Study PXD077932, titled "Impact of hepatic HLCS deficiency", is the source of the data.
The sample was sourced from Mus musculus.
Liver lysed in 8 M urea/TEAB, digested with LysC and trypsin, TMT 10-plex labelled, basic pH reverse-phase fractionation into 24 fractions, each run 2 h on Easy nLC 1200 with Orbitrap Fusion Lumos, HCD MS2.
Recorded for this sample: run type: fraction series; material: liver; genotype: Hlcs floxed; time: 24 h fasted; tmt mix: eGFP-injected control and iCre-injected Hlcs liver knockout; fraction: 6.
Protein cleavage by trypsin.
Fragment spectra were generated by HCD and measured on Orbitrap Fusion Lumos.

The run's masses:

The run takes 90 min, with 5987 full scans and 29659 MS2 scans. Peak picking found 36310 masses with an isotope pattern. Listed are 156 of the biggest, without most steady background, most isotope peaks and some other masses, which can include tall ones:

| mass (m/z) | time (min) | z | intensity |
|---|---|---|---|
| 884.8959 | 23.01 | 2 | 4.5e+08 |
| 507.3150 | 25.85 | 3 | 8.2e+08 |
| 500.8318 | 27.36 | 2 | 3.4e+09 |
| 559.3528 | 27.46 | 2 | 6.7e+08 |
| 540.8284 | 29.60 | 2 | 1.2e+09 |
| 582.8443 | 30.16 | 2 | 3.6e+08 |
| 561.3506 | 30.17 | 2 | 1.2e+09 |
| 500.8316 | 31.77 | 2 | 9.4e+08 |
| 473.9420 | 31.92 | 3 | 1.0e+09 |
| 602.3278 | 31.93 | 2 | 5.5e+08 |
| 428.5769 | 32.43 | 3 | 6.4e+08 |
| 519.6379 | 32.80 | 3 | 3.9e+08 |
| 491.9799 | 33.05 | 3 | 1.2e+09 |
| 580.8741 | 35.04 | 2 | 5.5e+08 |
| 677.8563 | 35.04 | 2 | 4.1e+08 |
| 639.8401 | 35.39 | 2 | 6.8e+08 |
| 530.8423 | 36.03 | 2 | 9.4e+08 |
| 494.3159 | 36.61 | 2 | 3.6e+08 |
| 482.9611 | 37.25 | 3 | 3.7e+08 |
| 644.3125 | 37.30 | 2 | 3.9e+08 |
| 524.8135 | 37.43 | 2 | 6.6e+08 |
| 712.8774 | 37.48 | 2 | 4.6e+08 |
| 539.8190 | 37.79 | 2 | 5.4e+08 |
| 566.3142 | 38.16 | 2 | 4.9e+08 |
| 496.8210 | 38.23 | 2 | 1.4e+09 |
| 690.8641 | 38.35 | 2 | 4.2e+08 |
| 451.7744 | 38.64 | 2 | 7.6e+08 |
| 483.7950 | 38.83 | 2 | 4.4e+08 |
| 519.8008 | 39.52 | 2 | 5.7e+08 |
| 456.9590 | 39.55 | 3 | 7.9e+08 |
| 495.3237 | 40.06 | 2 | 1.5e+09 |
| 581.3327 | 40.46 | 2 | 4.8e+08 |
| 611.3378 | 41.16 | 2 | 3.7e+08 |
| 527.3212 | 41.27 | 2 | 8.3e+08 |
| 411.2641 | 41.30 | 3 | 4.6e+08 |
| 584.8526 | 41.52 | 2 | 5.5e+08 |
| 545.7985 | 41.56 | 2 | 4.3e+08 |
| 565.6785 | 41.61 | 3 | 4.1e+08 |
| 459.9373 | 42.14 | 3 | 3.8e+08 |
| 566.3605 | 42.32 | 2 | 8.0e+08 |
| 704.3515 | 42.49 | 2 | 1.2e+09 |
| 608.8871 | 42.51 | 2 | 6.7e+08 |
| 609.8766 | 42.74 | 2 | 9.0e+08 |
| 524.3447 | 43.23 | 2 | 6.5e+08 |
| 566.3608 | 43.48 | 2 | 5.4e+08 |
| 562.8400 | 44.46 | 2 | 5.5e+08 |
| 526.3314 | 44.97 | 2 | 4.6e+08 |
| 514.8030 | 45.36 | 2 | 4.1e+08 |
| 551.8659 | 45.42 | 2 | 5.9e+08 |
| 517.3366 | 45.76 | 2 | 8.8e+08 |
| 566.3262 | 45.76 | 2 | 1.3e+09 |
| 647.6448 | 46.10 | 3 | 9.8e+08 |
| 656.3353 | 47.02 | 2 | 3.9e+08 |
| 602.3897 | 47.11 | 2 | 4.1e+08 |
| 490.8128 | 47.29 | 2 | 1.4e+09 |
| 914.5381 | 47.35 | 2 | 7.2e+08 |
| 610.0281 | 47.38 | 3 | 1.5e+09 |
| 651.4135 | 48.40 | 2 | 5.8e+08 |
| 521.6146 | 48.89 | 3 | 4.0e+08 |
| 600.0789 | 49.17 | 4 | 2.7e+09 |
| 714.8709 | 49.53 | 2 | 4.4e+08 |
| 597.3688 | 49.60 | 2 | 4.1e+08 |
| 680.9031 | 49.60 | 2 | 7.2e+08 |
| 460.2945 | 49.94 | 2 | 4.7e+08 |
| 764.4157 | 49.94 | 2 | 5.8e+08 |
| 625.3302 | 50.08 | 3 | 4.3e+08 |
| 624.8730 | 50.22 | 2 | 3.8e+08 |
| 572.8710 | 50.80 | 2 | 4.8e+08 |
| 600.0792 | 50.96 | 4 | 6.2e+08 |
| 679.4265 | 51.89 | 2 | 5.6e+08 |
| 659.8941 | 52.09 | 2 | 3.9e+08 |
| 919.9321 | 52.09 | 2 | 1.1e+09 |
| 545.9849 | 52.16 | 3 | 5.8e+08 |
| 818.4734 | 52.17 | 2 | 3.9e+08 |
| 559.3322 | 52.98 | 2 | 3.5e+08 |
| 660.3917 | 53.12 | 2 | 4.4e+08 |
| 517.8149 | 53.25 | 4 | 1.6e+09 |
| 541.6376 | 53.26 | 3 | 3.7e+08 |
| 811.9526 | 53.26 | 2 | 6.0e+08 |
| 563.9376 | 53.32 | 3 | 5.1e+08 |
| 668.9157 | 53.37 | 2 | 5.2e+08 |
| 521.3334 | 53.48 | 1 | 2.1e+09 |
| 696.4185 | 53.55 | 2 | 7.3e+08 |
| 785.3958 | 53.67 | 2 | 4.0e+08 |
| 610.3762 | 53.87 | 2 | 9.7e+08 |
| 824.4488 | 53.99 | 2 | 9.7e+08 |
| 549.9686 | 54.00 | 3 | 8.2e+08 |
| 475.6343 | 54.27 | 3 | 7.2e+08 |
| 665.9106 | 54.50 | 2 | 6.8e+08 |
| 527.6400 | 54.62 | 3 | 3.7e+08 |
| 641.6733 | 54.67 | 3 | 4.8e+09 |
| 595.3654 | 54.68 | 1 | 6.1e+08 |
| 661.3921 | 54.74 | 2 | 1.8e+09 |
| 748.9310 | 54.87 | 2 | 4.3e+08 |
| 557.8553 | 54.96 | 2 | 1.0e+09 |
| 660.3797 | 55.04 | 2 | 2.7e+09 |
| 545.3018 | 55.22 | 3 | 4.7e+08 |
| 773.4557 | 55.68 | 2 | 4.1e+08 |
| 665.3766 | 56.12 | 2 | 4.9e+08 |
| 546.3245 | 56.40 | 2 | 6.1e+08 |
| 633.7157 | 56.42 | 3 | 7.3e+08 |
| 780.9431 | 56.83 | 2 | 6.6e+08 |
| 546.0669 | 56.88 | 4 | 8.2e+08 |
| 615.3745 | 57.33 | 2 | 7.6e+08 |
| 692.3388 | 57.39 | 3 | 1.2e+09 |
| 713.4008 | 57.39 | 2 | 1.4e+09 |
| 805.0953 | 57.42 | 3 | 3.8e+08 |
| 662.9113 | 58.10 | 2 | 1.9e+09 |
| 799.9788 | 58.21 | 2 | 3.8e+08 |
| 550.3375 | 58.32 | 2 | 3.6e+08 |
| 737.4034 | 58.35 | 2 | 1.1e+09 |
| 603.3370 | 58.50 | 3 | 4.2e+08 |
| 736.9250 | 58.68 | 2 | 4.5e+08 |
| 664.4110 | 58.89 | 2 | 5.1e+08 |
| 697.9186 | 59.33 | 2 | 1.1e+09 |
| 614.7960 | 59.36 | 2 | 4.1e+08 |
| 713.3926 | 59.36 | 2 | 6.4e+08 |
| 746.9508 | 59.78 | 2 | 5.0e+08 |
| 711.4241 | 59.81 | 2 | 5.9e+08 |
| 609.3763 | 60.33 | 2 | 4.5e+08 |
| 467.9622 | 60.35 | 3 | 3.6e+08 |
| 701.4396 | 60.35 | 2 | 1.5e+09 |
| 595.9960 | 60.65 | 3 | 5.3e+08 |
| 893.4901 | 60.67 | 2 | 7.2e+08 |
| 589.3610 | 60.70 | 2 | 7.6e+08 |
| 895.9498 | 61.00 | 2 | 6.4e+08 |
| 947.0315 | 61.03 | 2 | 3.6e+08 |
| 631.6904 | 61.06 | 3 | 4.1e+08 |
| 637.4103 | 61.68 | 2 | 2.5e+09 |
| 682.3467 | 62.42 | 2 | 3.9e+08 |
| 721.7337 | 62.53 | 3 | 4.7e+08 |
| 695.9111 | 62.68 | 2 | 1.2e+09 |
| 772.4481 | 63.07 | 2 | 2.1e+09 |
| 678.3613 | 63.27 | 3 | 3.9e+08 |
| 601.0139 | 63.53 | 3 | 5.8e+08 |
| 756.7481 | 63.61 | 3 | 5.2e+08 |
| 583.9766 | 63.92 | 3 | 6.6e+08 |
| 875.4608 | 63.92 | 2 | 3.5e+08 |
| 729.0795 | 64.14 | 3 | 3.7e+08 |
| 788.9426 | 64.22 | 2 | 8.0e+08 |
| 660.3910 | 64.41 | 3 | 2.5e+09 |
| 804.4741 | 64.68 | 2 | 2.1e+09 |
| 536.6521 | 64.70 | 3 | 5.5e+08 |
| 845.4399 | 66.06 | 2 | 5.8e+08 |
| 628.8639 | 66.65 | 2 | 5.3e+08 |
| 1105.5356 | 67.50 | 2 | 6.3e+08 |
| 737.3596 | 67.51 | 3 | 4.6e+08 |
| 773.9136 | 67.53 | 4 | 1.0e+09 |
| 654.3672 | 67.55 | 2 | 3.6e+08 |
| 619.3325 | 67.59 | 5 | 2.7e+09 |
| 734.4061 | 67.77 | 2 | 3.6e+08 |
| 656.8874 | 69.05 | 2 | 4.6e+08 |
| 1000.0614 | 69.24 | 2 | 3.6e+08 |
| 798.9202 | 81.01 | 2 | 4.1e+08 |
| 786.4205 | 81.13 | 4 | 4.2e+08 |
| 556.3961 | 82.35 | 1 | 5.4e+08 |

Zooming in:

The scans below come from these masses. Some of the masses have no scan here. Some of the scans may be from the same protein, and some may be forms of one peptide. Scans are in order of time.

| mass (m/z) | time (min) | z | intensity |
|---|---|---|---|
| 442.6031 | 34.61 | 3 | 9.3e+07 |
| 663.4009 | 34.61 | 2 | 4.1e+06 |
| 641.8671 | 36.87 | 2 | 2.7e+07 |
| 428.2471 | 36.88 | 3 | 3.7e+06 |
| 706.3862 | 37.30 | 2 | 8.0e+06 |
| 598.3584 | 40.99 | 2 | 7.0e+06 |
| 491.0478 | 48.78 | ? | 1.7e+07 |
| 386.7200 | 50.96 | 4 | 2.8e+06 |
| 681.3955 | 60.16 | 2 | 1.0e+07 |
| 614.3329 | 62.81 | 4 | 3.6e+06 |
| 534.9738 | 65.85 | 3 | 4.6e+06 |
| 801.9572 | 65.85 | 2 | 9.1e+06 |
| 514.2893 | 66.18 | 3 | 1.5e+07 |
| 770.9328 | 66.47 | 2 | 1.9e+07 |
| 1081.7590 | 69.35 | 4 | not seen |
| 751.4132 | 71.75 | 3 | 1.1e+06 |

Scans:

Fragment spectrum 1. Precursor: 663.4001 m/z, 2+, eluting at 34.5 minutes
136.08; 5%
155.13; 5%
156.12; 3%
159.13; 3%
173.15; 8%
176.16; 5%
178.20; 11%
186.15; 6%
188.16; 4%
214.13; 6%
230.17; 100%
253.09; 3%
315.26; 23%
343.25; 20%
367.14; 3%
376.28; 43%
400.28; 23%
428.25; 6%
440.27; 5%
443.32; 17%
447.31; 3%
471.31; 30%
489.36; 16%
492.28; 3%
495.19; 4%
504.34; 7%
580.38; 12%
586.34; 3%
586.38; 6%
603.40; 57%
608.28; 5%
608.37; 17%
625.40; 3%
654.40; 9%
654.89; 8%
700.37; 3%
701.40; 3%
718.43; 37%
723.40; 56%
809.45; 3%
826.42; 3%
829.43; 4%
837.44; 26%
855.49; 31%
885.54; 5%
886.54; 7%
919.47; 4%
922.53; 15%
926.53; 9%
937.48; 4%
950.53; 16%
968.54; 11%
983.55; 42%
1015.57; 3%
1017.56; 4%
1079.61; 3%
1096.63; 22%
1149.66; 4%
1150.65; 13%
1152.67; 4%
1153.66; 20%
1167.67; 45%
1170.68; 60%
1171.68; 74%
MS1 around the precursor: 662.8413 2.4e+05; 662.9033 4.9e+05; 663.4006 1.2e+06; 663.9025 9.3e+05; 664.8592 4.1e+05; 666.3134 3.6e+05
Proposed peptide: (tmt)-LGAHDNLK(tmt) (prob. 99%)
Protein: Fatty acid-binding protein, intestinal (Fabp2, P55050)
Peak identities:
136.08; 5% <unassigned>
155.13; 5% <unassigned>
156.12; 3% <unassigned>
159.13; 3% <unassigned>
173.15; 8% <unassigned>
176.16; 5% <unassigned>
178.20; 11% <unassigned>
186.15; 6% <unassigned>
188.16; 4% <unassigned>
214.13; 6% <unassigned>
230.17; 100% <intact tag>
253.09; 3% <int(HD)>
315.26; 23% <a1>
343.25; 20% <b1>
367.14; 3% <int(HDN)>
376.28; 43% <y1>
400.28; 23% <b2>
428.25; 6% <y5 2+>
440.27; 5% <unassigned>
443.32; 17% <a3>
447.31; 3% <unassigned>
471.31; 30% <b3>
489.36; 16% <y2>
492.28; 3% <y7 2+>
495.19; 4% <unassigned>
504.34; 7% <unassigned>
580.38; 12% <a4>
586.34; 3% <unassigned>
586.38; 6% <y3-NH3>
603.40; 57% <y3>
608.28; 5% <unassigned>
608.37; 17% <b4>
625.40; 3% <unassigned>
654.40; 9% <precursor-H2O 2+>
654.89; 8% <precursor-NH3 2+>
700.37; 3% <unassigned>
701.40; 3% <y4-NH3>
718.43; 37% <y4>
723.40; 56% <b5>
809.45; 3% <a6>
826.42; 3% <unassigned>
829.43; 4% <unassigned>
837.44; 26% <b6>
855.49; 31% <y5>
885.54; 5% <unassigned>
886.54; 7% <unassigned>
919.47; 4% <unassigned>
922.53; 15% <a7>
926.53; 9% <y6>
937.48; 4% <unassigned>
950.53; 16% <b7>
968.54; 11% <unassigned>
983.55; 42% <y7>
1015.57; 3% <unassigned>
1017.56; 4% <unassigned>
1079.61; 3% <unassigned>
1096.63; 22% <unassigned>
1149.66; 4% <unassigned>
1150.65; 13% <unassigned>
1152.67; 4% <unassigned>
1153.66; 20% <unassigned>
1167.67; 45% <unassigned>
1170.68; 60% <unassigned>
1171.68; 74% <unassigned>

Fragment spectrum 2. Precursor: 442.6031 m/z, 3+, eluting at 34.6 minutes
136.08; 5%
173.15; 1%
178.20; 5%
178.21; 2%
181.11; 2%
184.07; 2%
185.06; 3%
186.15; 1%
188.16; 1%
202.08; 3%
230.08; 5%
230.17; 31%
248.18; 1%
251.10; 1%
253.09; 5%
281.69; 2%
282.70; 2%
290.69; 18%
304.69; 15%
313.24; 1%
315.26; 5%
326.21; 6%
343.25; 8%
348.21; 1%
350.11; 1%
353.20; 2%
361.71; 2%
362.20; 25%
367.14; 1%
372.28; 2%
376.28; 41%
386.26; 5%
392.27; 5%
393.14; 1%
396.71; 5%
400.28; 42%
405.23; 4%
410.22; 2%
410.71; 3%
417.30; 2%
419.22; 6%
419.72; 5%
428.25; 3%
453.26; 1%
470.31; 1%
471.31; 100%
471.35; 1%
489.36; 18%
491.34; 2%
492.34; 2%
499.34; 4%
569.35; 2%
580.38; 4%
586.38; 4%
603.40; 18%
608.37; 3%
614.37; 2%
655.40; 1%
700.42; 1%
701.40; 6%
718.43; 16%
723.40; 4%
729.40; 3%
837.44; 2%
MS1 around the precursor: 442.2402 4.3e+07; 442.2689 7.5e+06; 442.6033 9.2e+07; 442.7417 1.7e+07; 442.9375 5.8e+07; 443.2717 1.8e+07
The same neutral mass as scan 1, in a different charge state and at about the same time. Recurring here: scan 1's b4, b5, b6, y1, y2, y3, y4 and y5 2+.
Proposed peptide: (tmt)-LGAHDNLK(tmt) (prob. 99%)
Protein: Fatty acid-binding protein, intestinal (Fabp2, P55050)
Peak identities:
136.08; 5% <unassigned>
173.15; 1% <unassigned>
178.20; 5% <unassigned>
178.21; 2% <unassigned>
181.11; 2% <unassigned>
184.07; 2% <unassigned>
185.06; 3% <unassigned>
186.15; 1% <unassigned>
188.16; 1% <unassigned>
202.08; 3% <int(DN-CO)>
230.08; 5% <int(DN)>
230.17; 31% <intact tag>
248.18; 1% <unassigned>
251.10; 1% <unassigned>
253.09; 5% <int(HD)>
281.69; 2% <unassigned>
282.70; 2% <unassigned>
290.69; 18% <unassigned>
304.69; 15% <b4 2+>
313.24; 1% <unassigned>
315.26; 5% <a1>
326.21; 6% <unassigned>
343.25; 8% <b1>
348.21; 1% <unassigned>
350.11; 1% <unassigned>
353.20; 2% <b5-H2O 2+>
361.71; 2% <unassigned>
362.20; 25% <b5 2+>
367.14; 1% <int(HDN)>
372.28; 2% <a2>
376.28; 41% <y1>
386.26; 5% <unassigned>
392.27; 5% <unassigned>
393.14; 1% <unassigned>
396.71; 5% <unassigned>
400.28; 42% <b2>
405.23; 4% <unassigned>
410.22; 2% <b6-H2O 2+>
410.71; 3% <b6-NH3 2+>
417.30; 2% <unassigned>
419.22; 6% <b6 2+>
419.72; 5% <unassigned>
428.25; 3% <y5 2+>
453.26; 1% <unassigned>
470.31; 1% <unassigned>
471.31; 100% <b3>
471.35; 1% <unassigned>
489.36; 18% <y2>
491.34; 2% <unassigned>
492.34; 2% <unassigned>
499.34; 4% <unassigned>
569.35; 2% <unassigned>
580.38; 4% <a4>
586.38; 4% <y3-NH3>
603.40; 18% <y3>
608.37; 3% <b4>
614.37; 2% <unassigned>
655.40; 1% <unassigned>
700.42; 1% <y4-H2O>
701.40; 6% <y4-NH3>
718.43; 16% <y4>
723.40; 4% <b5>
729.40; 3% <unassigned>
837.44; 2% <b6>

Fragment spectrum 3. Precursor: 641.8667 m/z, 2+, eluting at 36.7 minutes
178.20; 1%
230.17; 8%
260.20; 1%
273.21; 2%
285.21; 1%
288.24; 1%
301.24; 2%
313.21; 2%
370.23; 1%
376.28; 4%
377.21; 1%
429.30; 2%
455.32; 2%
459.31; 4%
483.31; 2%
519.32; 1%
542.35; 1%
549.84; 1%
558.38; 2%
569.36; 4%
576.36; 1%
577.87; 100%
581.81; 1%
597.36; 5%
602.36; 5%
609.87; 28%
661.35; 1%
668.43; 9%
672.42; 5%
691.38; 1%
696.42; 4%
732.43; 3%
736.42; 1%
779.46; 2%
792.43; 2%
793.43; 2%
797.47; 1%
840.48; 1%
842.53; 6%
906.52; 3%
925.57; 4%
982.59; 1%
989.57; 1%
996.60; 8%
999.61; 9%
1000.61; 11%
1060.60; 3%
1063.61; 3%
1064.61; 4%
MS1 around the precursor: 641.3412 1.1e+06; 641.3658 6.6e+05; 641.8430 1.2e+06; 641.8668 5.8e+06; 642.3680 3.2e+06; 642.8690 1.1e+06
Proposed peptide: (tmt)-M(ox)GINVM(ox)K(tmt) (prob. 90%)
Protein: Fatty acid-binding protein, intestinal (Fabp2, P55050)
Peak identities:
178.20; 1% <unassigned>
230.17; 8% <intact tag>
260.20; 1% <unassigned>
273.21; 2% <unassigned>
285.21; 1% <unassigned>
288.24; 1% <unassigned>
301.24; 2% <unassigned>
313.21; 2% <unassigned>
370.23; 1% <b2-CH4SO>
376.28; 4% <y1>
377.21; 1% <b1>
429.30; 2% <unassigned>
455.32; 2% <unassigned>
459.31; 4% <y2-CH4SO>
483.31; 2% <b3-CH4SO>
519.32; 1% <a3>
542.35; 1% <unassigned>
549.84; 1% <unassigned>
558.38; 2% <y3-CH4SO>
569.36; 4% <unassigned>
576.36; 1% <unassigned>
577.87; 100% <unassigned>
581.81; 1% <unassigned>
597.36; 5% <b4-CH4SO>
602.36; 5% <unassigned>
609.87; 28% <precursor-CH4SO 2+>
661.35; 1% <b4>
668.43; 9% <unassigned>
672.42; 5% <y4-CH4SO>
691.38; 1% <unassigned>
696.42; 4% <b5-CH4SO>
732.43; 3% <unassigned>
736.42; 1% <y4>
779.46; 2% <unassigned>
792.43; 2% <unassigned>
793.43; 2% <unassigned>
797.47; 1% <unassigned>
840.48; 1% <unassigned>
842.53; 6% <y6-CH4SO>
906.52; 3% <y6>
925.57; 4% <unassigned>
982.59; 1% <unassigned>
989.57; 1% <unassigned>
996.60; 8% <unassigned>
999.61; 9% <unassigned>
1000.61; 11% <unassigned>
1060.60; 3% <unassigned>
1063.61; 3% <unassigned>
1064.61; 4% <unassigned>

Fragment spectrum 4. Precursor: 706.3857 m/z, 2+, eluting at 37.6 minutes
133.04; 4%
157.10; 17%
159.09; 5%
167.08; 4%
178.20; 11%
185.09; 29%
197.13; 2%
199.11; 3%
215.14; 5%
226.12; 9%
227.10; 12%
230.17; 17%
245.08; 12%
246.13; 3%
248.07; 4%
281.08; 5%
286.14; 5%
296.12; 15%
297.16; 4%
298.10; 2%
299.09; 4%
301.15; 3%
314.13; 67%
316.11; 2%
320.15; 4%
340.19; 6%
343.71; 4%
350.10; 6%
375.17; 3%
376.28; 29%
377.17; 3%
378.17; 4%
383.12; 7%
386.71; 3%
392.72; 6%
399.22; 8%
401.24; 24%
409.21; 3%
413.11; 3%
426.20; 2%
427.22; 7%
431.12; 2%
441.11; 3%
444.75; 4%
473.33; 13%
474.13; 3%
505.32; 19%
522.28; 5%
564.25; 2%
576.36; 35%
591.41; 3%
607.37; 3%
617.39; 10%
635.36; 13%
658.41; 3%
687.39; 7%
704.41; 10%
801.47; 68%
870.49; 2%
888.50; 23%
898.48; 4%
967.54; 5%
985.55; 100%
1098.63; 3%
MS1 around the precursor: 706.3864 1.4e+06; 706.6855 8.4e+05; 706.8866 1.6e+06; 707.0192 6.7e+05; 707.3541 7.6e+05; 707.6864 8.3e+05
Proposed peptide: SPELPSPQAEK(tmt) (prob. 99%)
Protein: Mitochondrial disaggregase (Clpb, Q60649)
Peak identities:
133.04; 4% <unassigned>
157.10; 17% <a2>
159.09; 5% <unassigned>
167.08; 4% <b2-H2O>
178.20; 11% <unassigned>
185.09; 29% <b2>
197.13; 2% <unassigned>
199.11; 3% <int(PE-CO)>
215.14; 5% <unassigned>
226.12; 9% <int(PQ)>
227.10; 12% <int(PE)>
230.17; 17% <intact tag>
245.08; 12% <unassigned>
246.13; 3% <unassigned>
248.07; 4% <unassigned>
281.08; 5% <unassigned>
286.14; 5% <a3>
296.12; 15% <b3-H2O>
297.16; 4% <int(PQA)>
298.10; 2% <unassigned>
299.09; 4% <unassigned>
301.15; 3% <unassigned>
314.13; 67% <b3>
316.11; 2% <unassigned>
320.15; 4% <unassigned>
340.19; 6% <int(PEL)>
343.71; 4% <unassigned>
350.10; 6% <unassigned>
375.17; 3% <unassigned>
376.28; 29% <y1>
377.17; 3% <unassigned>
378.17; 4% <unassigned>
383.12; 7% <unassigned>
386.71; 3% <unassigned>
392.72; 6% <y5-NH3 2+>
399.22; 8% <a4>
401.24; 24% <y5 2+>
409.21; 3% <b4-H2O>
413.11; 3% <unassigned>
426.20; 2% <int(PQAE)>
427.22; 7% <b4>
431.12; 2% <unassigned>
441.11; 3% <unassigned>
444.75; 4% <y6 2+>
473.33; 13% <unassigned>
474.13; 3% <unassigned>
505.32; 19% <y2>
522.28; 5% <unassigned>
564.25; 2% <unassigned>
576.36; 35% <y3>
591.41; 3% <unassigned>
607.37; 3% <unassigned>
617.39; 10% <unassigned>
635.36; 13% <unassigned>
658.41; 3% <unassigned>
687.39; 7% <y4-NH3>
704.41; 10% <y4>
801.47; 68% <y5>
870.49; 2% <y6-H2O>
888.50; 23% <y6>
898.48; 4% <unassigned>
967.54; 5% <y7-H2O>
985.55; 100% <y7>
1098.63; 3% <y8>

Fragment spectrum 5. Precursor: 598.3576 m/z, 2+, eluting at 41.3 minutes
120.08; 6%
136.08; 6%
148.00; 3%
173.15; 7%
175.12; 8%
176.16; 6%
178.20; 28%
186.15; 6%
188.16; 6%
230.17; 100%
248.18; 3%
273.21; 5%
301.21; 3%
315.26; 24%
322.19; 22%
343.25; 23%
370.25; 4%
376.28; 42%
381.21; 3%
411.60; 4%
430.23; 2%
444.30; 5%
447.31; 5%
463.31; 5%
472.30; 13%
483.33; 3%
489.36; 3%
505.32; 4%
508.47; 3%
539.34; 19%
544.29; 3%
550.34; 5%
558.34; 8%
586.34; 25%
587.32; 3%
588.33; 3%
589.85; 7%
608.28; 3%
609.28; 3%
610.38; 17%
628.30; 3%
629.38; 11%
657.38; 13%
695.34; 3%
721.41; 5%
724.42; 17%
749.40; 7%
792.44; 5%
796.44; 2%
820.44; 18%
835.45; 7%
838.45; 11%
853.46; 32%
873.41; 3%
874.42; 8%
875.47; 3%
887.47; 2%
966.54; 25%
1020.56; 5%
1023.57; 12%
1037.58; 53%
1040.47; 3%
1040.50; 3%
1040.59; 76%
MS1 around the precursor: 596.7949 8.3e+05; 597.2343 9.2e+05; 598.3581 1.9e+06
Proposed peptide: (tmt)-LGGEYAK(tmt) (prob. 70%)
Protein: NAD-dependent protein deacetylase sirtuin-1 (Sirt1, Q923E4), if the peptide is right
Peak identities:
120.08; 6% <unassigned>
136.08; 6% <immonium Y>
148.00; 3% <unassigned>
173.15; 7% <unassigned>
175.12; 8% <unassigned>
176.16; 6% <unassigned>
178.20; 28% <unassigned>
186.15; 6% <unassigned>
188.16; 6% <unassigned>
230.17; 100% <intact tag>
248.18; 3% <unassigned>
273.21; 5% <unassigned>
301.21; 3% <unassigned>
315.26; 24% <a1>
322.19; 22% <unassigned>
343.25; 23% <b1>
370.25; 4% <unassigned>
376.28; 42% <y1>
381.21; 3% <unassigned>
411.60; 4% <unassigned>
430.23; 2% <unassigned>
444.30; 5% <unassigned>
447.31; 5% <y2>
463.31; 5% <unassigned>
472.30; 13% <unassigned>
483.33; 3% <unassigned>
489.36; 3% <unassigned>
505.32; 4% <unassigned>
508.47; 3% <unassigned>
539.34; 19% <unassigned>
544.29; 3% <unassigned>
550.34; 5% <unassigned>
558.34; 8% <a4>
586.34; 25% <b4>
587.32; 3% <unassigned>
588.33; 3% <unassigned>
589.85; 7% <precursor-NH3 2+>
608.28; 3% <unassigned>
609.28; 3% <unassigned>
610.38; 17% <y3>
628.30; 3% <unassigned>
629.38; 11% <unassigned>
657.38; 13% <unassigned>
695.34; 3% <unassigned>
721.41; 5% <y4-H2O>
724.42; 17% <unassigned>
749.40; 7% <b5>
792.44; 5% <a6>
796.44; 2% <y5>
820.44; 18% <b6>
835.45; 7% <y6-H2O>
838.45; 11% <unassigned>
853.46; 32% <y6>
873.41; 3% <unassigned>
874.42; 8% <unassigned>
875.47; 3% <unassigned>
887.47; 2% <unassigned>
966.54; 25% <unassigned>
1020.56; 5% <unassigned>
1023.57; 12% <unassigned>
1037.58; 53% <unassigned>
1040.47; 3% <unassigned>
1040.50; 3% <unassigned>
1040.59; 76% <unassigned>

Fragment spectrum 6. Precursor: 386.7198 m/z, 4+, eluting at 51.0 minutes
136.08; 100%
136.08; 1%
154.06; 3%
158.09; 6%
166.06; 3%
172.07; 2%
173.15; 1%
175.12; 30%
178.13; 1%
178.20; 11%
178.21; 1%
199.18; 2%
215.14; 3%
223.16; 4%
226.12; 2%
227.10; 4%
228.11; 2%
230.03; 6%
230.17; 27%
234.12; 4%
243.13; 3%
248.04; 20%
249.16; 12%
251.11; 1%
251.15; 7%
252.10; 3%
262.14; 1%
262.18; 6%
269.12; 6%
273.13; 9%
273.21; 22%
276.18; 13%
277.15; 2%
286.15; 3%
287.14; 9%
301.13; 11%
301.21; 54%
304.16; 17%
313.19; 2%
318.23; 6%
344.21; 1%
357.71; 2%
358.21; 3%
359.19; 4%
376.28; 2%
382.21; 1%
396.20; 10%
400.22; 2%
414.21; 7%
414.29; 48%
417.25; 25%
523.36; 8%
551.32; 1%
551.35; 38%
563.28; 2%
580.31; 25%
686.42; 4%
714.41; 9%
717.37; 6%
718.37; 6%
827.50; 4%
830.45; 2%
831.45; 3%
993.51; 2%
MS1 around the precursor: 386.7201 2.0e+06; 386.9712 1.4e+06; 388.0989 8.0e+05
Proposed peptide: (tmt)-AIHYLHYIER (prob. 99%)
Protein: Small ribosomal subunit protein uS5m (Mrps5, Q99N87)
Peak identities:
136.08; 100% <immonium Y>
136.08; 1% <unassigned>
154.06; 3% <unassigned>
158.09; 6% <y1-NH3>
166.06; 3% <unassigned>
172.07; 2% <unassigned>
173.15; 1% <unassigned>
175.12; 30% <y1>
178.13; 1% <unassigned>
178.20; 11% <unassigned>
178.21; 1% <unassigned>
199.18; 2% <unassigned>
215.14; 3% <int(IE-CO)>
223.16; 4% <int(IH-CO)>
226.12; 2% <unassigned>
227.10; 4% <unassigned>
228.11; 2% <unassigned>
230.03; 6% <unassigned>
230.17; 27% <intact tag>
234.12; 4% <unassigned>
243.13; 3% <int(IE)>
248.04; 20% <unassigned>
249.16; 12% <int(YL-CO)>
251.11; 1% <unassigned>
251.15; 7% <int(IH)>
252.10; 3% <unassigned>
262.14; 1% <unassigned>
262.18; 6% <unassigned>
269.12; 6% <unassigned>
273.13; 9% <int(HY-CO)>
273.21; 22% <a1>
276.18; 13% <b3 2+>
277.15; 2% <int(YL)>
286.15; 3% <y2-H2O>
287.14; 9% <y2-NH3>
301.13; 11% <int(HY)>
301.21; 54% <b1>
304.16; 17% <y2>
313.19; 2% <unassigned>
318.23; 6% <unassigned>
344.21; 1% <unassigned>
357.71; 2% <b4 2+>
358.21; 3% <unassigned>
359.19; 4% <y5 2+>
376.28; 2% <unassigned>
382.21; 1% <unassigned>
396.20; 10% <unassigned>
400.22; 2% <y3-NH3>
414.21; 7% <int(IHY)>
414.29; 48% <b2>
417.25; 25% <y3>
523.36; 8% <a3>
551.32; 1% <unassigned>
551.35; 38% <b3>
563.28; 2% <y4-NH3>
580.31; 25% <y4>
686.42; 4% <a4>
714.41; 9% <b4>
717.37; 6% <y5>
718.37; 6% <unassigned>
827.50; 4% <b5>
830.45; 2% <y6>
831.45; 3% <unassigned>
993.51; 2% <y7>

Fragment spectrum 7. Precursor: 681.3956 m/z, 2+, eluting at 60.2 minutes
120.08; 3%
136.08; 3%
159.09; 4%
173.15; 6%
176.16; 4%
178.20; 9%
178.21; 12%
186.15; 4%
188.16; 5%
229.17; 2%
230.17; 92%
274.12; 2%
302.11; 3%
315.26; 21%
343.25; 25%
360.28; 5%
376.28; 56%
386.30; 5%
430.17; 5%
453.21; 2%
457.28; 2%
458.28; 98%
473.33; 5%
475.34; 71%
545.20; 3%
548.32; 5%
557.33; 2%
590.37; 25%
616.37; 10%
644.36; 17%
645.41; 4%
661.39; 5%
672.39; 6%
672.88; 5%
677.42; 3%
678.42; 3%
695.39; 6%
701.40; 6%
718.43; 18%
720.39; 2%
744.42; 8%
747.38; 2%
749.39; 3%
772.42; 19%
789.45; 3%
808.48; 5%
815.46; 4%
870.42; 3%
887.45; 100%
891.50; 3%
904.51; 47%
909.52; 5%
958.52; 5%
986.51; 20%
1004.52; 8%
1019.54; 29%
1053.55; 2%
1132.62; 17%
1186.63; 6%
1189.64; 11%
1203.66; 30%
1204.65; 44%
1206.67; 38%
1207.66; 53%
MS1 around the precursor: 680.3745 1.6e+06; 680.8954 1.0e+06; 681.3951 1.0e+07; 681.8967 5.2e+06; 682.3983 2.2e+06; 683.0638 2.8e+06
Proposed peptide: (tmt)-LDWQDVK(tmt) (prob. 99%)
Protein: Small ribosomal subunit protein uS5m (Mrps5, Q99N87)
Peak identities:
120.08; 3% <unassigned>
136.08; 3% <unassigned>
159.09; 4% <immonium W>
173.15; 6% <unassigned>
176.16; 4% <unassigned>
178.20; 9% <unassigned>
178.21; 12% <unassigned>
186.15; 4% <unassigned>
188.16; 5% <unassigned>
229.17; 2% <unassigned>
230.17; 92% <intact tag>
274.12; 2% <int(DW-CO)>
302.11; 3% <int(DW)>
315.26; 21% <a1>
343.25; 25% <b1>
360.28; 5% <unassigned>
376.28; 56% <y1>
386.30; 5% <unassigned>
430.17; 5% <int(DWQ)>
453.21; 2% <unassigned>
457.28; 2% <unassigned>
458.28; 98% <b2>
473.33; 5% <unassigned>
475.34; 71% <y2>
545.20; 3% <int(DWQD)>
548.32; 5% <unassigned>
557.33; 2% <unassigned>
590.37; 25% <y3>
616.37; 10% <a3>
644.36; 17% <b3>
645.41; 4% <unassigned>
661.39; 5% <unassigned>
672.39; 6% <precursor-H2O 2+>
672.88; 5% <precursor-NH3 2+>
677.42; 3% <unassigned>
678.42; 3% <unassigned>
695.39; 6% <unassigned>
701.40; 6% <y4-NH3>
718.43; 18% <y4>
720.39; 2% <unassigned>
744.42; 8% <a4>
747.38; 2% <unassigned>
749.39; 3% <unassigned>
772.42; 19% <b4>
789.45; 3% <unassigned>
808.48; 5% <unassigned>
815.46; 4% <unassigned>
870.42; 3% <b5-NH3>
887.45; 100% <b5>
891.50; 3% <unassigned>
904.51; 47% <y5>
909.52; 5% <unassigned>
958.52; 5% <a6>
986.51; 20% <b6>
1004.52; 8% <unassigned>
1019.54; 29% <y6>
1053.55; 2% <unassigned>
1132.62; 17% <unassigned>
1186.63; 6% <unassigned>
1189.64; 11% <unassigned>
1203.66; 30% <unassigned>
1204.65; 44% <unassigned>
1206.67; 38% <unassigned>
1207.66; 53% <unassigned>

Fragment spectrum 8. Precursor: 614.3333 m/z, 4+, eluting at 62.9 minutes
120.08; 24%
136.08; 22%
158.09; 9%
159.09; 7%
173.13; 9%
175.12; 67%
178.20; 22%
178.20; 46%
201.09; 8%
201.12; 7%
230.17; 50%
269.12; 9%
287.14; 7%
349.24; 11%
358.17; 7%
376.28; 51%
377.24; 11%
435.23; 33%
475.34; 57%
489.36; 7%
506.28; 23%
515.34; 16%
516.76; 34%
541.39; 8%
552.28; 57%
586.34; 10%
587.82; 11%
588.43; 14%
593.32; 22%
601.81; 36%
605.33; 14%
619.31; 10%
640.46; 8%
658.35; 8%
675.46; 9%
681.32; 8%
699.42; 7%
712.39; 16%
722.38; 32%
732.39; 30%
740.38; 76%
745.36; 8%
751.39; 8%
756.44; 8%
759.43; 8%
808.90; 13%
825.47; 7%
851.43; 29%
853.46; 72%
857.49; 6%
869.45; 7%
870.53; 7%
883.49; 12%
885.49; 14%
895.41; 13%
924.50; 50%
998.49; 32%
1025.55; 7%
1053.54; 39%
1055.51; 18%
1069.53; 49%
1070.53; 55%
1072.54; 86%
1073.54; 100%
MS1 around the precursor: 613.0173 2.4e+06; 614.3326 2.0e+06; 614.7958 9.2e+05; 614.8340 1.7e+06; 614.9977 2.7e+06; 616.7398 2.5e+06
Proposed peptide: (tmt)-GC(cam)TALHYAVLADDYSIVK(tmt) (prob. 99%)
Protein: Mitochondrial disaggregase (Clpb, Q60649)
Peak identities:
120.08; 24% <unassigned>
136.08; 22% <immonium Y>
158.09; 9% <unassigned>
159.09; 7% <unassigned>
173.13; 9% <unassigned>
175.12; 67% <unassigned>
178.20; 22% <unassigned>
178.20; 46% <unassigned>
201.09; 8% <unassigned>
201.12; 7% <unassigned>
230.17; 50% <intact tag>
269.12; 9% <unassigned>
287.14; 7% <unassigned>
349.24; 11% <unassigned>
358.17; 7% <unassigned>
376.28; 51% <y1>
377.24; 11% <unassigned>
435.23; 33% <b6 2+>
475.34; 57% <y2>
489.36; 7% <unassigned>
506.28; 23% <unassigned>
515.34; 16% <unassigned>
516.76; 34% <b7 2+>
541.39; 8% <unassigned>
552.28; 57% <b8 2+>
586.34; 10% <unassigned>
587.82; 11% <unassigned>
588.43; 14% <y3>
593.32; 22% <unassigned>
601.81; 36% <b9 2+>
605.33; 14% <unassigned>
619.31; 10% <b4>
640.46; 8% <unassigned>
658.35; 8% <b10 2+>
675.46; 9% <y4>
681.32; 8% <unassigned>
699.42; 7% <unassigned>
712.39; 16% <unassigned>
722.38; 32% <unassigned>
732.39; 30% <b5>
740.38; 76% <unassigned>
745.36; 8% <unassigned>
751.39; 8% <b12 2+>
756.44; 8% <unassigned>
759.43; 8% <unassigned>
808.90; 13% <b13 2+>
825.47; 7% <unassigned>
851.43; 29% <unassigned>
853.46; 72% <unassigned>
857.49; 6% <unassigned>
869.45; 7% <b6>
870.53; 7% <unassigned>
883.49; 12% <unassigned>
885.49; 14% <unassigned>
895.41; 13% <unassigned>
924.50; 50% <unassigned>
998.49; 32% <unassigned>
1025.55; 7% <unassigned>
1053.54; 39% <unassigned>
1055.51; 18% <unassigned>
1069.53; 49% <unassigned>
1070.53; 55% <unassigned>
1072.54; 86% <unassigned>
1073.54; 100% <unassigned>

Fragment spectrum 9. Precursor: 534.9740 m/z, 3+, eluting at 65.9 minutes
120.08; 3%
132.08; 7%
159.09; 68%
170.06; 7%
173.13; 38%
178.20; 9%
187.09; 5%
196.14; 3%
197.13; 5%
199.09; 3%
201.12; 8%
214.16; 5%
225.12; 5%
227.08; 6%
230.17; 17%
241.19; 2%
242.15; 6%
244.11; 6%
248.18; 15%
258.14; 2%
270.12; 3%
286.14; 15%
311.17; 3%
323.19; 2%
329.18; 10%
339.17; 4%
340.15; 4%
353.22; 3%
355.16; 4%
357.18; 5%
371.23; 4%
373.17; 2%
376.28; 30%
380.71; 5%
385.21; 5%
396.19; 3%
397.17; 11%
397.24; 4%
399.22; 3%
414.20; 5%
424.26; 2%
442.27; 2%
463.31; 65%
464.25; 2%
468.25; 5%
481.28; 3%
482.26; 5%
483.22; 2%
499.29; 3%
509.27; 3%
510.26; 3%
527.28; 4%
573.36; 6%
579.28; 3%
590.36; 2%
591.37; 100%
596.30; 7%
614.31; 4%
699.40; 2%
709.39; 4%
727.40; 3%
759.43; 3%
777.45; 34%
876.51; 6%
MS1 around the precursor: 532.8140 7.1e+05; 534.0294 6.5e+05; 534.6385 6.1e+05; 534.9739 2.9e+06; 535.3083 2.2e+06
Proposed peptide: SIQLDGLVWGASK(tmt) (prob. 98%)
Protein: Elongation factor 1-delta (Eef1d, P57776)
Peak identities:
120.08; 3% <unassigned>
132.08; 7% <unassigned>
159.09; 68% <immonium W>
170.06; 7% <unassigned>
173.13; 38% <a2>
178.20; 9% <unassigned>
187.09; 5% <unassigned>
196.14; 3% <unassigned>
197.13; 5% <unassigned>
199.09; 3% <unassigned>
201.12; 8% <b2>
214.16; 5% <int(IQ-CO)>
225.12; 5% <unassigned>
227.08; 6% <unassigned>
230.17; 17% <intact tag>
241.19; 2% <unassigned>
242.15; 6% <int(IQ)>
244.11; 6% <int(WG)>
248.18; 15% <unassigned>
258.14; 2% <unassigned>
270.12; 3% <unassigned>
286.14; 15% <int(LDG)>
311.17; 3% <b3-H2O>
323.19; 2% <unassigned>
329.18; 10% <b3>
339.17; 4% <unassigned>
340.15; 4% <unassigned>
353.22; 3% <unassigned>
355.16; 4% <unassigned>
357.18; 5% <int(QLD)>
371.23; 4% <unassigned>
373.17; 2% <unassigned>
376.28; 30% <y1>
380.71; 5% <y5-NH3 2+>
385.21; 5% <int(DGLV)>
396.19; 3% <unassigned>
397.17; 11% <unassigned>
397.24; 4% <unassigned>
399.22; 3% <int(LDGL)>
414.20; 5% <int(QLDG)>
424.26; 2% <b4-H2O>
442.27; 2% <b4>
463.31; 65% <y2>
464.25; 2% <unassigned>
468.25; 5% <unassigned>
481.28; 3% <unassigned>
482.26; 5% <unassigned>
483.22; 2% <unassigned>
499.29; 3% <unassigned>
509.27; 3% <unassigned>
510.26; 3% <unassigned>
527.28; 4% <unassigned>
573.36; 6% <y4-H2O>
579.28; 3% <unassigned>
590.36; 2% <unassigned>
591.37; 100% <y4>
596.30; 7% <b6-H2O>
614.31; 4% <b6>
699.40; 2% <a7>
709.39; 4% <b7-H2O>
727.40; 3% <b7>
759.43; 3% <y5-H2O>
777.45; 34% <y5>
876.51; 6% <y6>

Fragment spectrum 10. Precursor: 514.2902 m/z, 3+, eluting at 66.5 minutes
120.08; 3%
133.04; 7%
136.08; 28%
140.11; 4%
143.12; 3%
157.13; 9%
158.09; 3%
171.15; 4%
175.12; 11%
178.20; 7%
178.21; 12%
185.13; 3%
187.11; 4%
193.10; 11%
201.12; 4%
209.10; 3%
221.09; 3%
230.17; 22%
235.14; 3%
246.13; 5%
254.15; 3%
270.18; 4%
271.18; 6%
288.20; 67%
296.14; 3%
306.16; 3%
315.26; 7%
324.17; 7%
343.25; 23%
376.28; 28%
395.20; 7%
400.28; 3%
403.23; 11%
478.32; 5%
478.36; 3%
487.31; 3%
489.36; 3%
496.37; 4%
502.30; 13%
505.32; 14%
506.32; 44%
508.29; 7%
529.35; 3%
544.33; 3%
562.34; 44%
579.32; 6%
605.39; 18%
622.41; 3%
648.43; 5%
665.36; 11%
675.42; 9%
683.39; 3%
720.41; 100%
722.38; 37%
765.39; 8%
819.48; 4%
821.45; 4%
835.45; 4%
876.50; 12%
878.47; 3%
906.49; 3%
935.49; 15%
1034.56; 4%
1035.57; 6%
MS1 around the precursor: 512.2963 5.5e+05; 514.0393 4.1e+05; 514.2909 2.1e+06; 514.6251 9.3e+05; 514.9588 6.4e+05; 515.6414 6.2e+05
Proposed peptide: (tmt)-LYVDVGYVDLR (prob. 99%)
Protein: Solute carrier organic anion transporter family member 1B2 (Slco1b2, Q9JJL3)
Peak identities:
120.08; 3% <unassigned>
133.04; 7% <unassigned>
136.08; 28% <immonium Y>
140.11; 4% <unassigned>
143.12; 3% <unassigned>
157.13; 9% <unassigned>
158.09; 3% <y1-NH3>
171.15; 4% <unassigned>
175.12; 11% <y1>
178.20; 7% <unassigned>
178.21; 12% <unassigned>
185.13; 3% <unassigned>
187.11; 4% <unassigned>
193.10; 11% <int(GY-CO)>
201.12; 4% <unassigned>
209.10; 3% <unassigned>
221.09; 3% <int(GY)>
230.17; 22% <intact tag>
235.14; 3% <unassigned>
246.13; 5% <unassigned>
254.15; 3% <unassigned>
270.18; 4% <unassigned>
271.18; 6% <y2-NH3>
288.20; 67% <y2>
296.14; 3% <unassigned>
306.16; 3% <unassigned>
315.26; 7% <a1>
324.17; 7% <unassigned>
343.25; 23% <b1>
376.28; 28% <unassigned>
395.20; 7% <unassigned>
400.28; 3% <unassigned>
403.23; 11% <y3>
478.32; 5% <a2>
478.36; 3% <unassigned>
487.31; 3% <unassigned>
489.36; 3% <unassigned>
496.37; 4% <unassigned>
502.30; 13% <y4>
505.32; 14% <unassigned>
506.32; 44% <b2>
508.29; 7% <precursor-H2O 3+>
529.35; 3% <unassigned>
544.33; 3% <unassigned>
562.34; 44% <unassigned>
579.32; 6% <unassigned>
605.39; 18% <b3>
622.41; 3% <unassigned>
648.43; 5% <unassigned>
665.36; 11% <y5>
675.42; 9% <unassigned>
683.39; 3% <unassigned>
720.41; 100% <b4>
722.38; 37% <y6>
765.39; 8% <unassigned>
819.48; 4% <b5>
821.45; 4% <y7>
835.45; 4% <unassigned>
876.50; 12% <b6>
878.47; 3% <unassigned>
906.49; 3% <unassigned>
935.49; 15% <unassigned>
1034.56; 4% <unassigned>
1035.57; 6% <unassigned>

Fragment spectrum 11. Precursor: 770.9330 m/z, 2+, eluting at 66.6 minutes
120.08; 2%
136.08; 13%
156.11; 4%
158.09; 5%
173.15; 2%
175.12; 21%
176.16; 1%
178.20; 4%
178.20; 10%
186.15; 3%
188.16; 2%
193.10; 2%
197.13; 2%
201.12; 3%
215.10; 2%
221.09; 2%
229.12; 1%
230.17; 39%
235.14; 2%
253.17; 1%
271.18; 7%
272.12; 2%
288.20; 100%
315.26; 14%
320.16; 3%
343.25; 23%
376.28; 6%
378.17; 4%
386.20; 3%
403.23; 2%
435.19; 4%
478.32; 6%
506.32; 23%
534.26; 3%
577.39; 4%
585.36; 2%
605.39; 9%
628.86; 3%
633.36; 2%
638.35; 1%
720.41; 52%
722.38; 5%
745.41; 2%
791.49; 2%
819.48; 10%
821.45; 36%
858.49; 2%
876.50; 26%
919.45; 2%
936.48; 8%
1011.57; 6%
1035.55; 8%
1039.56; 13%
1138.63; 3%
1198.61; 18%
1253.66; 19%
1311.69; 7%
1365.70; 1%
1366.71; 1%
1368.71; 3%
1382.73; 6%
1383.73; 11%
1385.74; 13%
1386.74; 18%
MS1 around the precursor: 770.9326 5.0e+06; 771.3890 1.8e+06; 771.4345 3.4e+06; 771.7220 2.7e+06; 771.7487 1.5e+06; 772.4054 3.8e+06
The same neutral mass as scan 10, in a different charge state and at about the same time. Recurring here: that scan's b4, b5, b6, y1, y2, y3, y6 and y7.
Proposed peptide: (tmt)-LYVDVGYVDLR (prob. 99%)
Protein: Solute carrier organic anion transporter family member 1B2 (Slco1b2, Q9JJL3)
Peak identities:
120.08; 2% <unassigned>
136.08; 13% <immonium Y>
156.11; 4% <unassigned>
158.09; 5% <y1-NH3>
173.15; 2% <unassigned>
175.12; 21% <y1>
176.16; 1% <unassigned>
178.20; 4% <unassigned>
178.20; 10% <unassigned>
186.15; 3% <unassigned>
188.16; 2% <unassigned>
193.10; 2% <int(GY-CO)>
197.13; 2% <unassigned>
201.12; 3% <int(DL-CO)>
215.10; 2% <int(VD)>
221.09; 2% <int(GY)>
229.12; 1% <int(DL)>
230.17; 39% <intact tag>
235.14; 2% <unassigned>
253.17; 1% <unassigned>
271.18; 7% <y2-NH3>
272.12; 2% <int(DVG)>
288.20; 100% <y2>
315.26; 14% <a1>
320.16; 3% <int(VGY)>
343.25; 23% <b1>
376.28; 6% <unassigned>
378.17; 4% <int(YVD)>
386.20; 3% <y3-NH3>
403.23; 2% <y3>
435.19; 4% <int(DVGY)>
478.32; 6% <a2>
506.32; 23% <b2>
534.26; 3% <unassigned>
577.39; 4% <a3>
585.36; 2% <unassigned>
605.39; 9% <b3>
628.86; 3% <unassigned>
633.36; 2% <unassigned>
638.35; 1% <unassigned>
720.41; 52% <b4>
722.38; 5% <y6>
745.41; 2% <unassigned>
791.49; 2% <a5>
819.48; 10% <b5>
821.45; 36% <y7>
858.49; 2% <b6-H2O>
876.50; 26% <b6>
919.45; 2% <y8-NH3>
936.48; 8% <y8>
1011.57; 6% <a7>
1035.55; 8% <y9>
1039.56; 13% <b7>
1138.63; 3% <b8>
1198.61; 18% <y10>
1253.66; 19% <b9>
1311.69; 7% <unassigned>
1365.70; 1% <unassigned>
1366.71; 1% <unassigned>
1368.71; 3% <unassigned>
1382.73; 6% <unassigned>
1383.73; 11% <unassigned>
1385.74; 13% <unassigned>
1386.74; 18% <unassigned>

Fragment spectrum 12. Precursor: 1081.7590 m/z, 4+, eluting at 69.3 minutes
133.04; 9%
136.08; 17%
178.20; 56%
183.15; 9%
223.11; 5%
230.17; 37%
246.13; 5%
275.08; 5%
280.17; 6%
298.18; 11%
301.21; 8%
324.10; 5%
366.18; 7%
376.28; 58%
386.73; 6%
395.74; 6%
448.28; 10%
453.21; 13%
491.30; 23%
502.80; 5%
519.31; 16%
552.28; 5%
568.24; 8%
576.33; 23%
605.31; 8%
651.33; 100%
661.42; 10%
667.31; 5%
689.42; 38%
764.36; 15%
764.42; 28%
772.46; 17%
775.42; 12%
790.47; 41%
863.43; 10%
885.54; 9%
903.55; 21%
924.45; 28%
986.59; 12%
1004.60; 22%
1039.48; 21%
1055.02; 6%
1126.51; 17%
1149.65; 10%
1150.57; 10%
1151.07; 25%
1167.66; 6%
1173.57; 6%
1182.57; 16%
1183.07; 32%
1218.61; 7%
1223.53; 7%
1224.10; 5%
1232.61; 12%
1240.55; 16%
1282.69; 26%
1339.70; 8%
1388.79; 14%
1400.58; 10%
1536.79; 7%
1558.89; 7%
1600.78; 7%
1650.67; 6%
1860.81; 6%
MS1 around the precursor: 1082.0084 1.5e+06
Proposed peptide: (tmt)-AFAGLTLTYDGM(ox)NPVDSHIDVPLSYC(cam)NSDC(cam)IC(cam)DK(tmt) as its M+1 isotope (prob. 98%)
Protein: Solute carrier organic anion transporter family member 1B2 (Slco1b2, Q9JJL3)
Peak identities:
133.04; 9% <immonium C(cam)>
136.08; 17% <immonium Y>
178.20; 56% <unassigned>
183.15; 9% <unassigned>
223.11; 5% <unassigned>
230.17; 37% <intact tag>
246.13; 5% <unassigned>
275.08; 5% <int(C(cam)N)>
280.17; 6% <int(PLS-H2O)>
298.18; 11% <int(PLS)>
301.21; 8% <b1>
324.10; 5% <int(YC(cam))>
366.18; 7% <int(HID)>
376.28; 58% <y1>
386.73; 6% <unassigned>
395.74; 6% <unassigned>
448.28; 10% <b2>
453.21; 13% <int(DSHI)>
491.30; 23% <y2>
502.80; 5% <unassigned>
519.31; 16% <b3>
552.28; 5% <unassigned>
568.24; 8% <unassigned>
576.33; 23% <b4>
605.31; 8% <unassigned>
651.33; 100% <y3>
661.42; 10% <a5>
667.31; 5% <unassigned>
689.42; 38% <b5>
764.36; 15% <unassigned>
764.42; 28% <y4>
772.46; 17% <b6-H2O>
775.42; 12% <unassigned>
790.47; 41% <b6>
863.43; 10% <unassigned>
885.54; 9% <b7-H2O>
903.55; 21% <b7>
924.45; 28% <y5>
986.59; 12% <b8-H2O>
1004.60; 22% <b8>
1039.48; 21% <y6>
1055.02; 6% <unassigned>
1126.51; 17% <y7>
1149.65; 10% <b9-H2O>
1150.57; 10% <unassigned>
1151.07; 25% <unassigned>
1167.66; 6% <b9>
1173.57; 6% <b20-H2O 2+>
1182.57; 16% <b20 2+>
1183.07; 32% <b20 2+ M+1>
1218.61; 7% <unassigned>
1223.53; 7% <y8-NH3>
1224.10; 5% <unassigned>
1232.61; 12% <unassigned>
1240.55; 16% <y8>
1282.69; 26% <b10>
1339.70; 8% <b11>
1388.79; 14% <unassigned>
1400.58; 10% <y9>
1536.79; 7% <b13-CH4SO>
1558.89; 7% <unassigned>
1600.78; 7% <b13>
1650.67; 6% <y11>
1860.81; 6% <y13>

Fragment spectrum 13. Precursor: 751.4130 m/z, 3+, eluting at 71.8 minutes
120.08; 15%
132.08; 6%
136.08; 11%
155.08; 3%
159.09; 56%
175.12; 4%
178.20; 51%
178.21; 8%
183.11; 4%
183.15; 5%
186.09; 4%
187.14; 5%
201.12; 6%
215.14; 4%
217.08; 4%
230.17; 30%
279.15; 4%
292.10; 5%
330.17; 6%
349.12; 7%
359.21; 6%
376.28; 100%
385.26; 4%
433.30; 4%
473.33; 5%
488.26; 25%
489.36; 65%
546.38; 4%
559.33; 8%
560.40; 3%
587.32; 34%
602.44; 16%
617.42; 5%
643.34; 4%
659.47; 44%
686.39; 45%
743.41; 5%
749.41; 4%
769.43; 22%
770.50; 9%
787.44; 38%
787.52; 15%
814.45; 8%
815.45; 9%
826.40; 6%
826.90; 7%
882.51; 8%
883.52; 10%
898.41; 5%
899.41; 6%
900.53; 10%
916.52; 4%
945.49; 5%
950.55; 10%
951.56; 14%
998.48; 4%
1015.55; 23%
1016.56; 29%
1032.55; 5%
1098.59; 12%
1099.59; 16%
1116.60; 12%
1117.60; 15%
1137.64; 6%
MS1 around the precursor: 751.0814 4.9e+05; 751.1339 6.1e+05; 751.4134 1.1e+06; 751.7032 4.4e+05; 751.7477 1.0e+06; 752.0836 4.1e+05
Proposed peptide: none found

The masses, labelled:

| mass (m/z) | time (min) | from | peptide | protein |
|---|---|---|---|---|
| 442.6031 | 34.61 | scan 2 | (tmt)-LGAHDNLK(tmt) | Fabp2 |
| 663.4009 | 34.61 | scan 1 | (tmt)-LGAHDNLK(tmt) | Fabp2 |
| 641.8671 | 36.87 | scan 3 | (tmt)-M(ox)GINVM(ox)K(tmt) | Fabp2 |
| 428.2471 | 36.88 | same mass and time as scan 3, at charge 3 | (tmt)-M(ox)GINVM(ox)K(tmt) | Fabp2 |
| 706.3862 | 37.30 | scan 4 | SPELPSPQAEK(tmt) | Clpb |
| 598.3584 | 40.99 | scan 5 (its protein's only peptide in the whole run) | (tmt)-LGGEYAK(tmt) (uncertain) | Sirt1, if the peptide is right (rests on one peptide) |
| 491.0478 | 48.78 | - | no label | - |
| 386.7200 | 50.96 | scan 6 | (tmt)-AIHYLHYIER | Mrps5 |
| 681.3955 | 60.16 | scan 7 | (tmt)-LDWQDVK(tmt) | Mrps5 |
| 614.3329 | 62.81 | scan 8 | (tmt)-GC(cam)TALHYAVLADDYSIVK(tmt) | Clpb |
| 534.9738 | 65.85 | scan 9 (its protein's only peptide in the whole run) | SIQLDGLVWGASK(tmt) | Eef1d (rests on one peptide) |
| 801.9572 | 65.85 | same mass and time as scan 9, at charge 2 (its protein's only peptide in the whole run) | SIQLDGLVWGASK(tmt) | Eef1d (rests on one peptide) |
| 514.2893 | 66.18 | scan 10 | (tmt)-LYVDVGYVDLR | Slco1b2 |
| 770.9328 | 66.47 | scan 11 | (tmt)-LYVDVGYVDLR | Slco1b2 |
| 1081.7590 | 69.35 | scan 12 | (tmt)-AFAGLTLTYDGM(ox)NPVDSHIDVPLSYC(cam)NSDC(cam)IC(cam)DK(tmt) as its M+1 isotope | Slco1b2 |
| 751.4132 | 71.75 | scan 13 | no label | - |

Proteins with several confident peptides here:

- Scans 1, 2 and 3: 2 peptides of Fatty acid-binding protein, intestinal (Fabp2, P55050). These scans cover residues 22-28 and 31-38 of its 132 residues.
- Scans 4 and 8: 2 peptides of Mitochondrial disaggregase (Clpb, Q60649). These scans cover residues 236-253 and 633-643 of its 677 residues.
- Scans 6 and 7: 2 peptides of Small ribosomal subunit protein uS5m (Mrps5, Q99N87). These scans cover residues 277-286 and 408-414 of its 432 residues.
- Scans 10, 11 and 12: 2 peptides of Solute carrier organic anion transporter family member 1B2 (Slco1b2, Q9JJL3). These scans cover residues 228-238 and 429-462 of its 689 residues.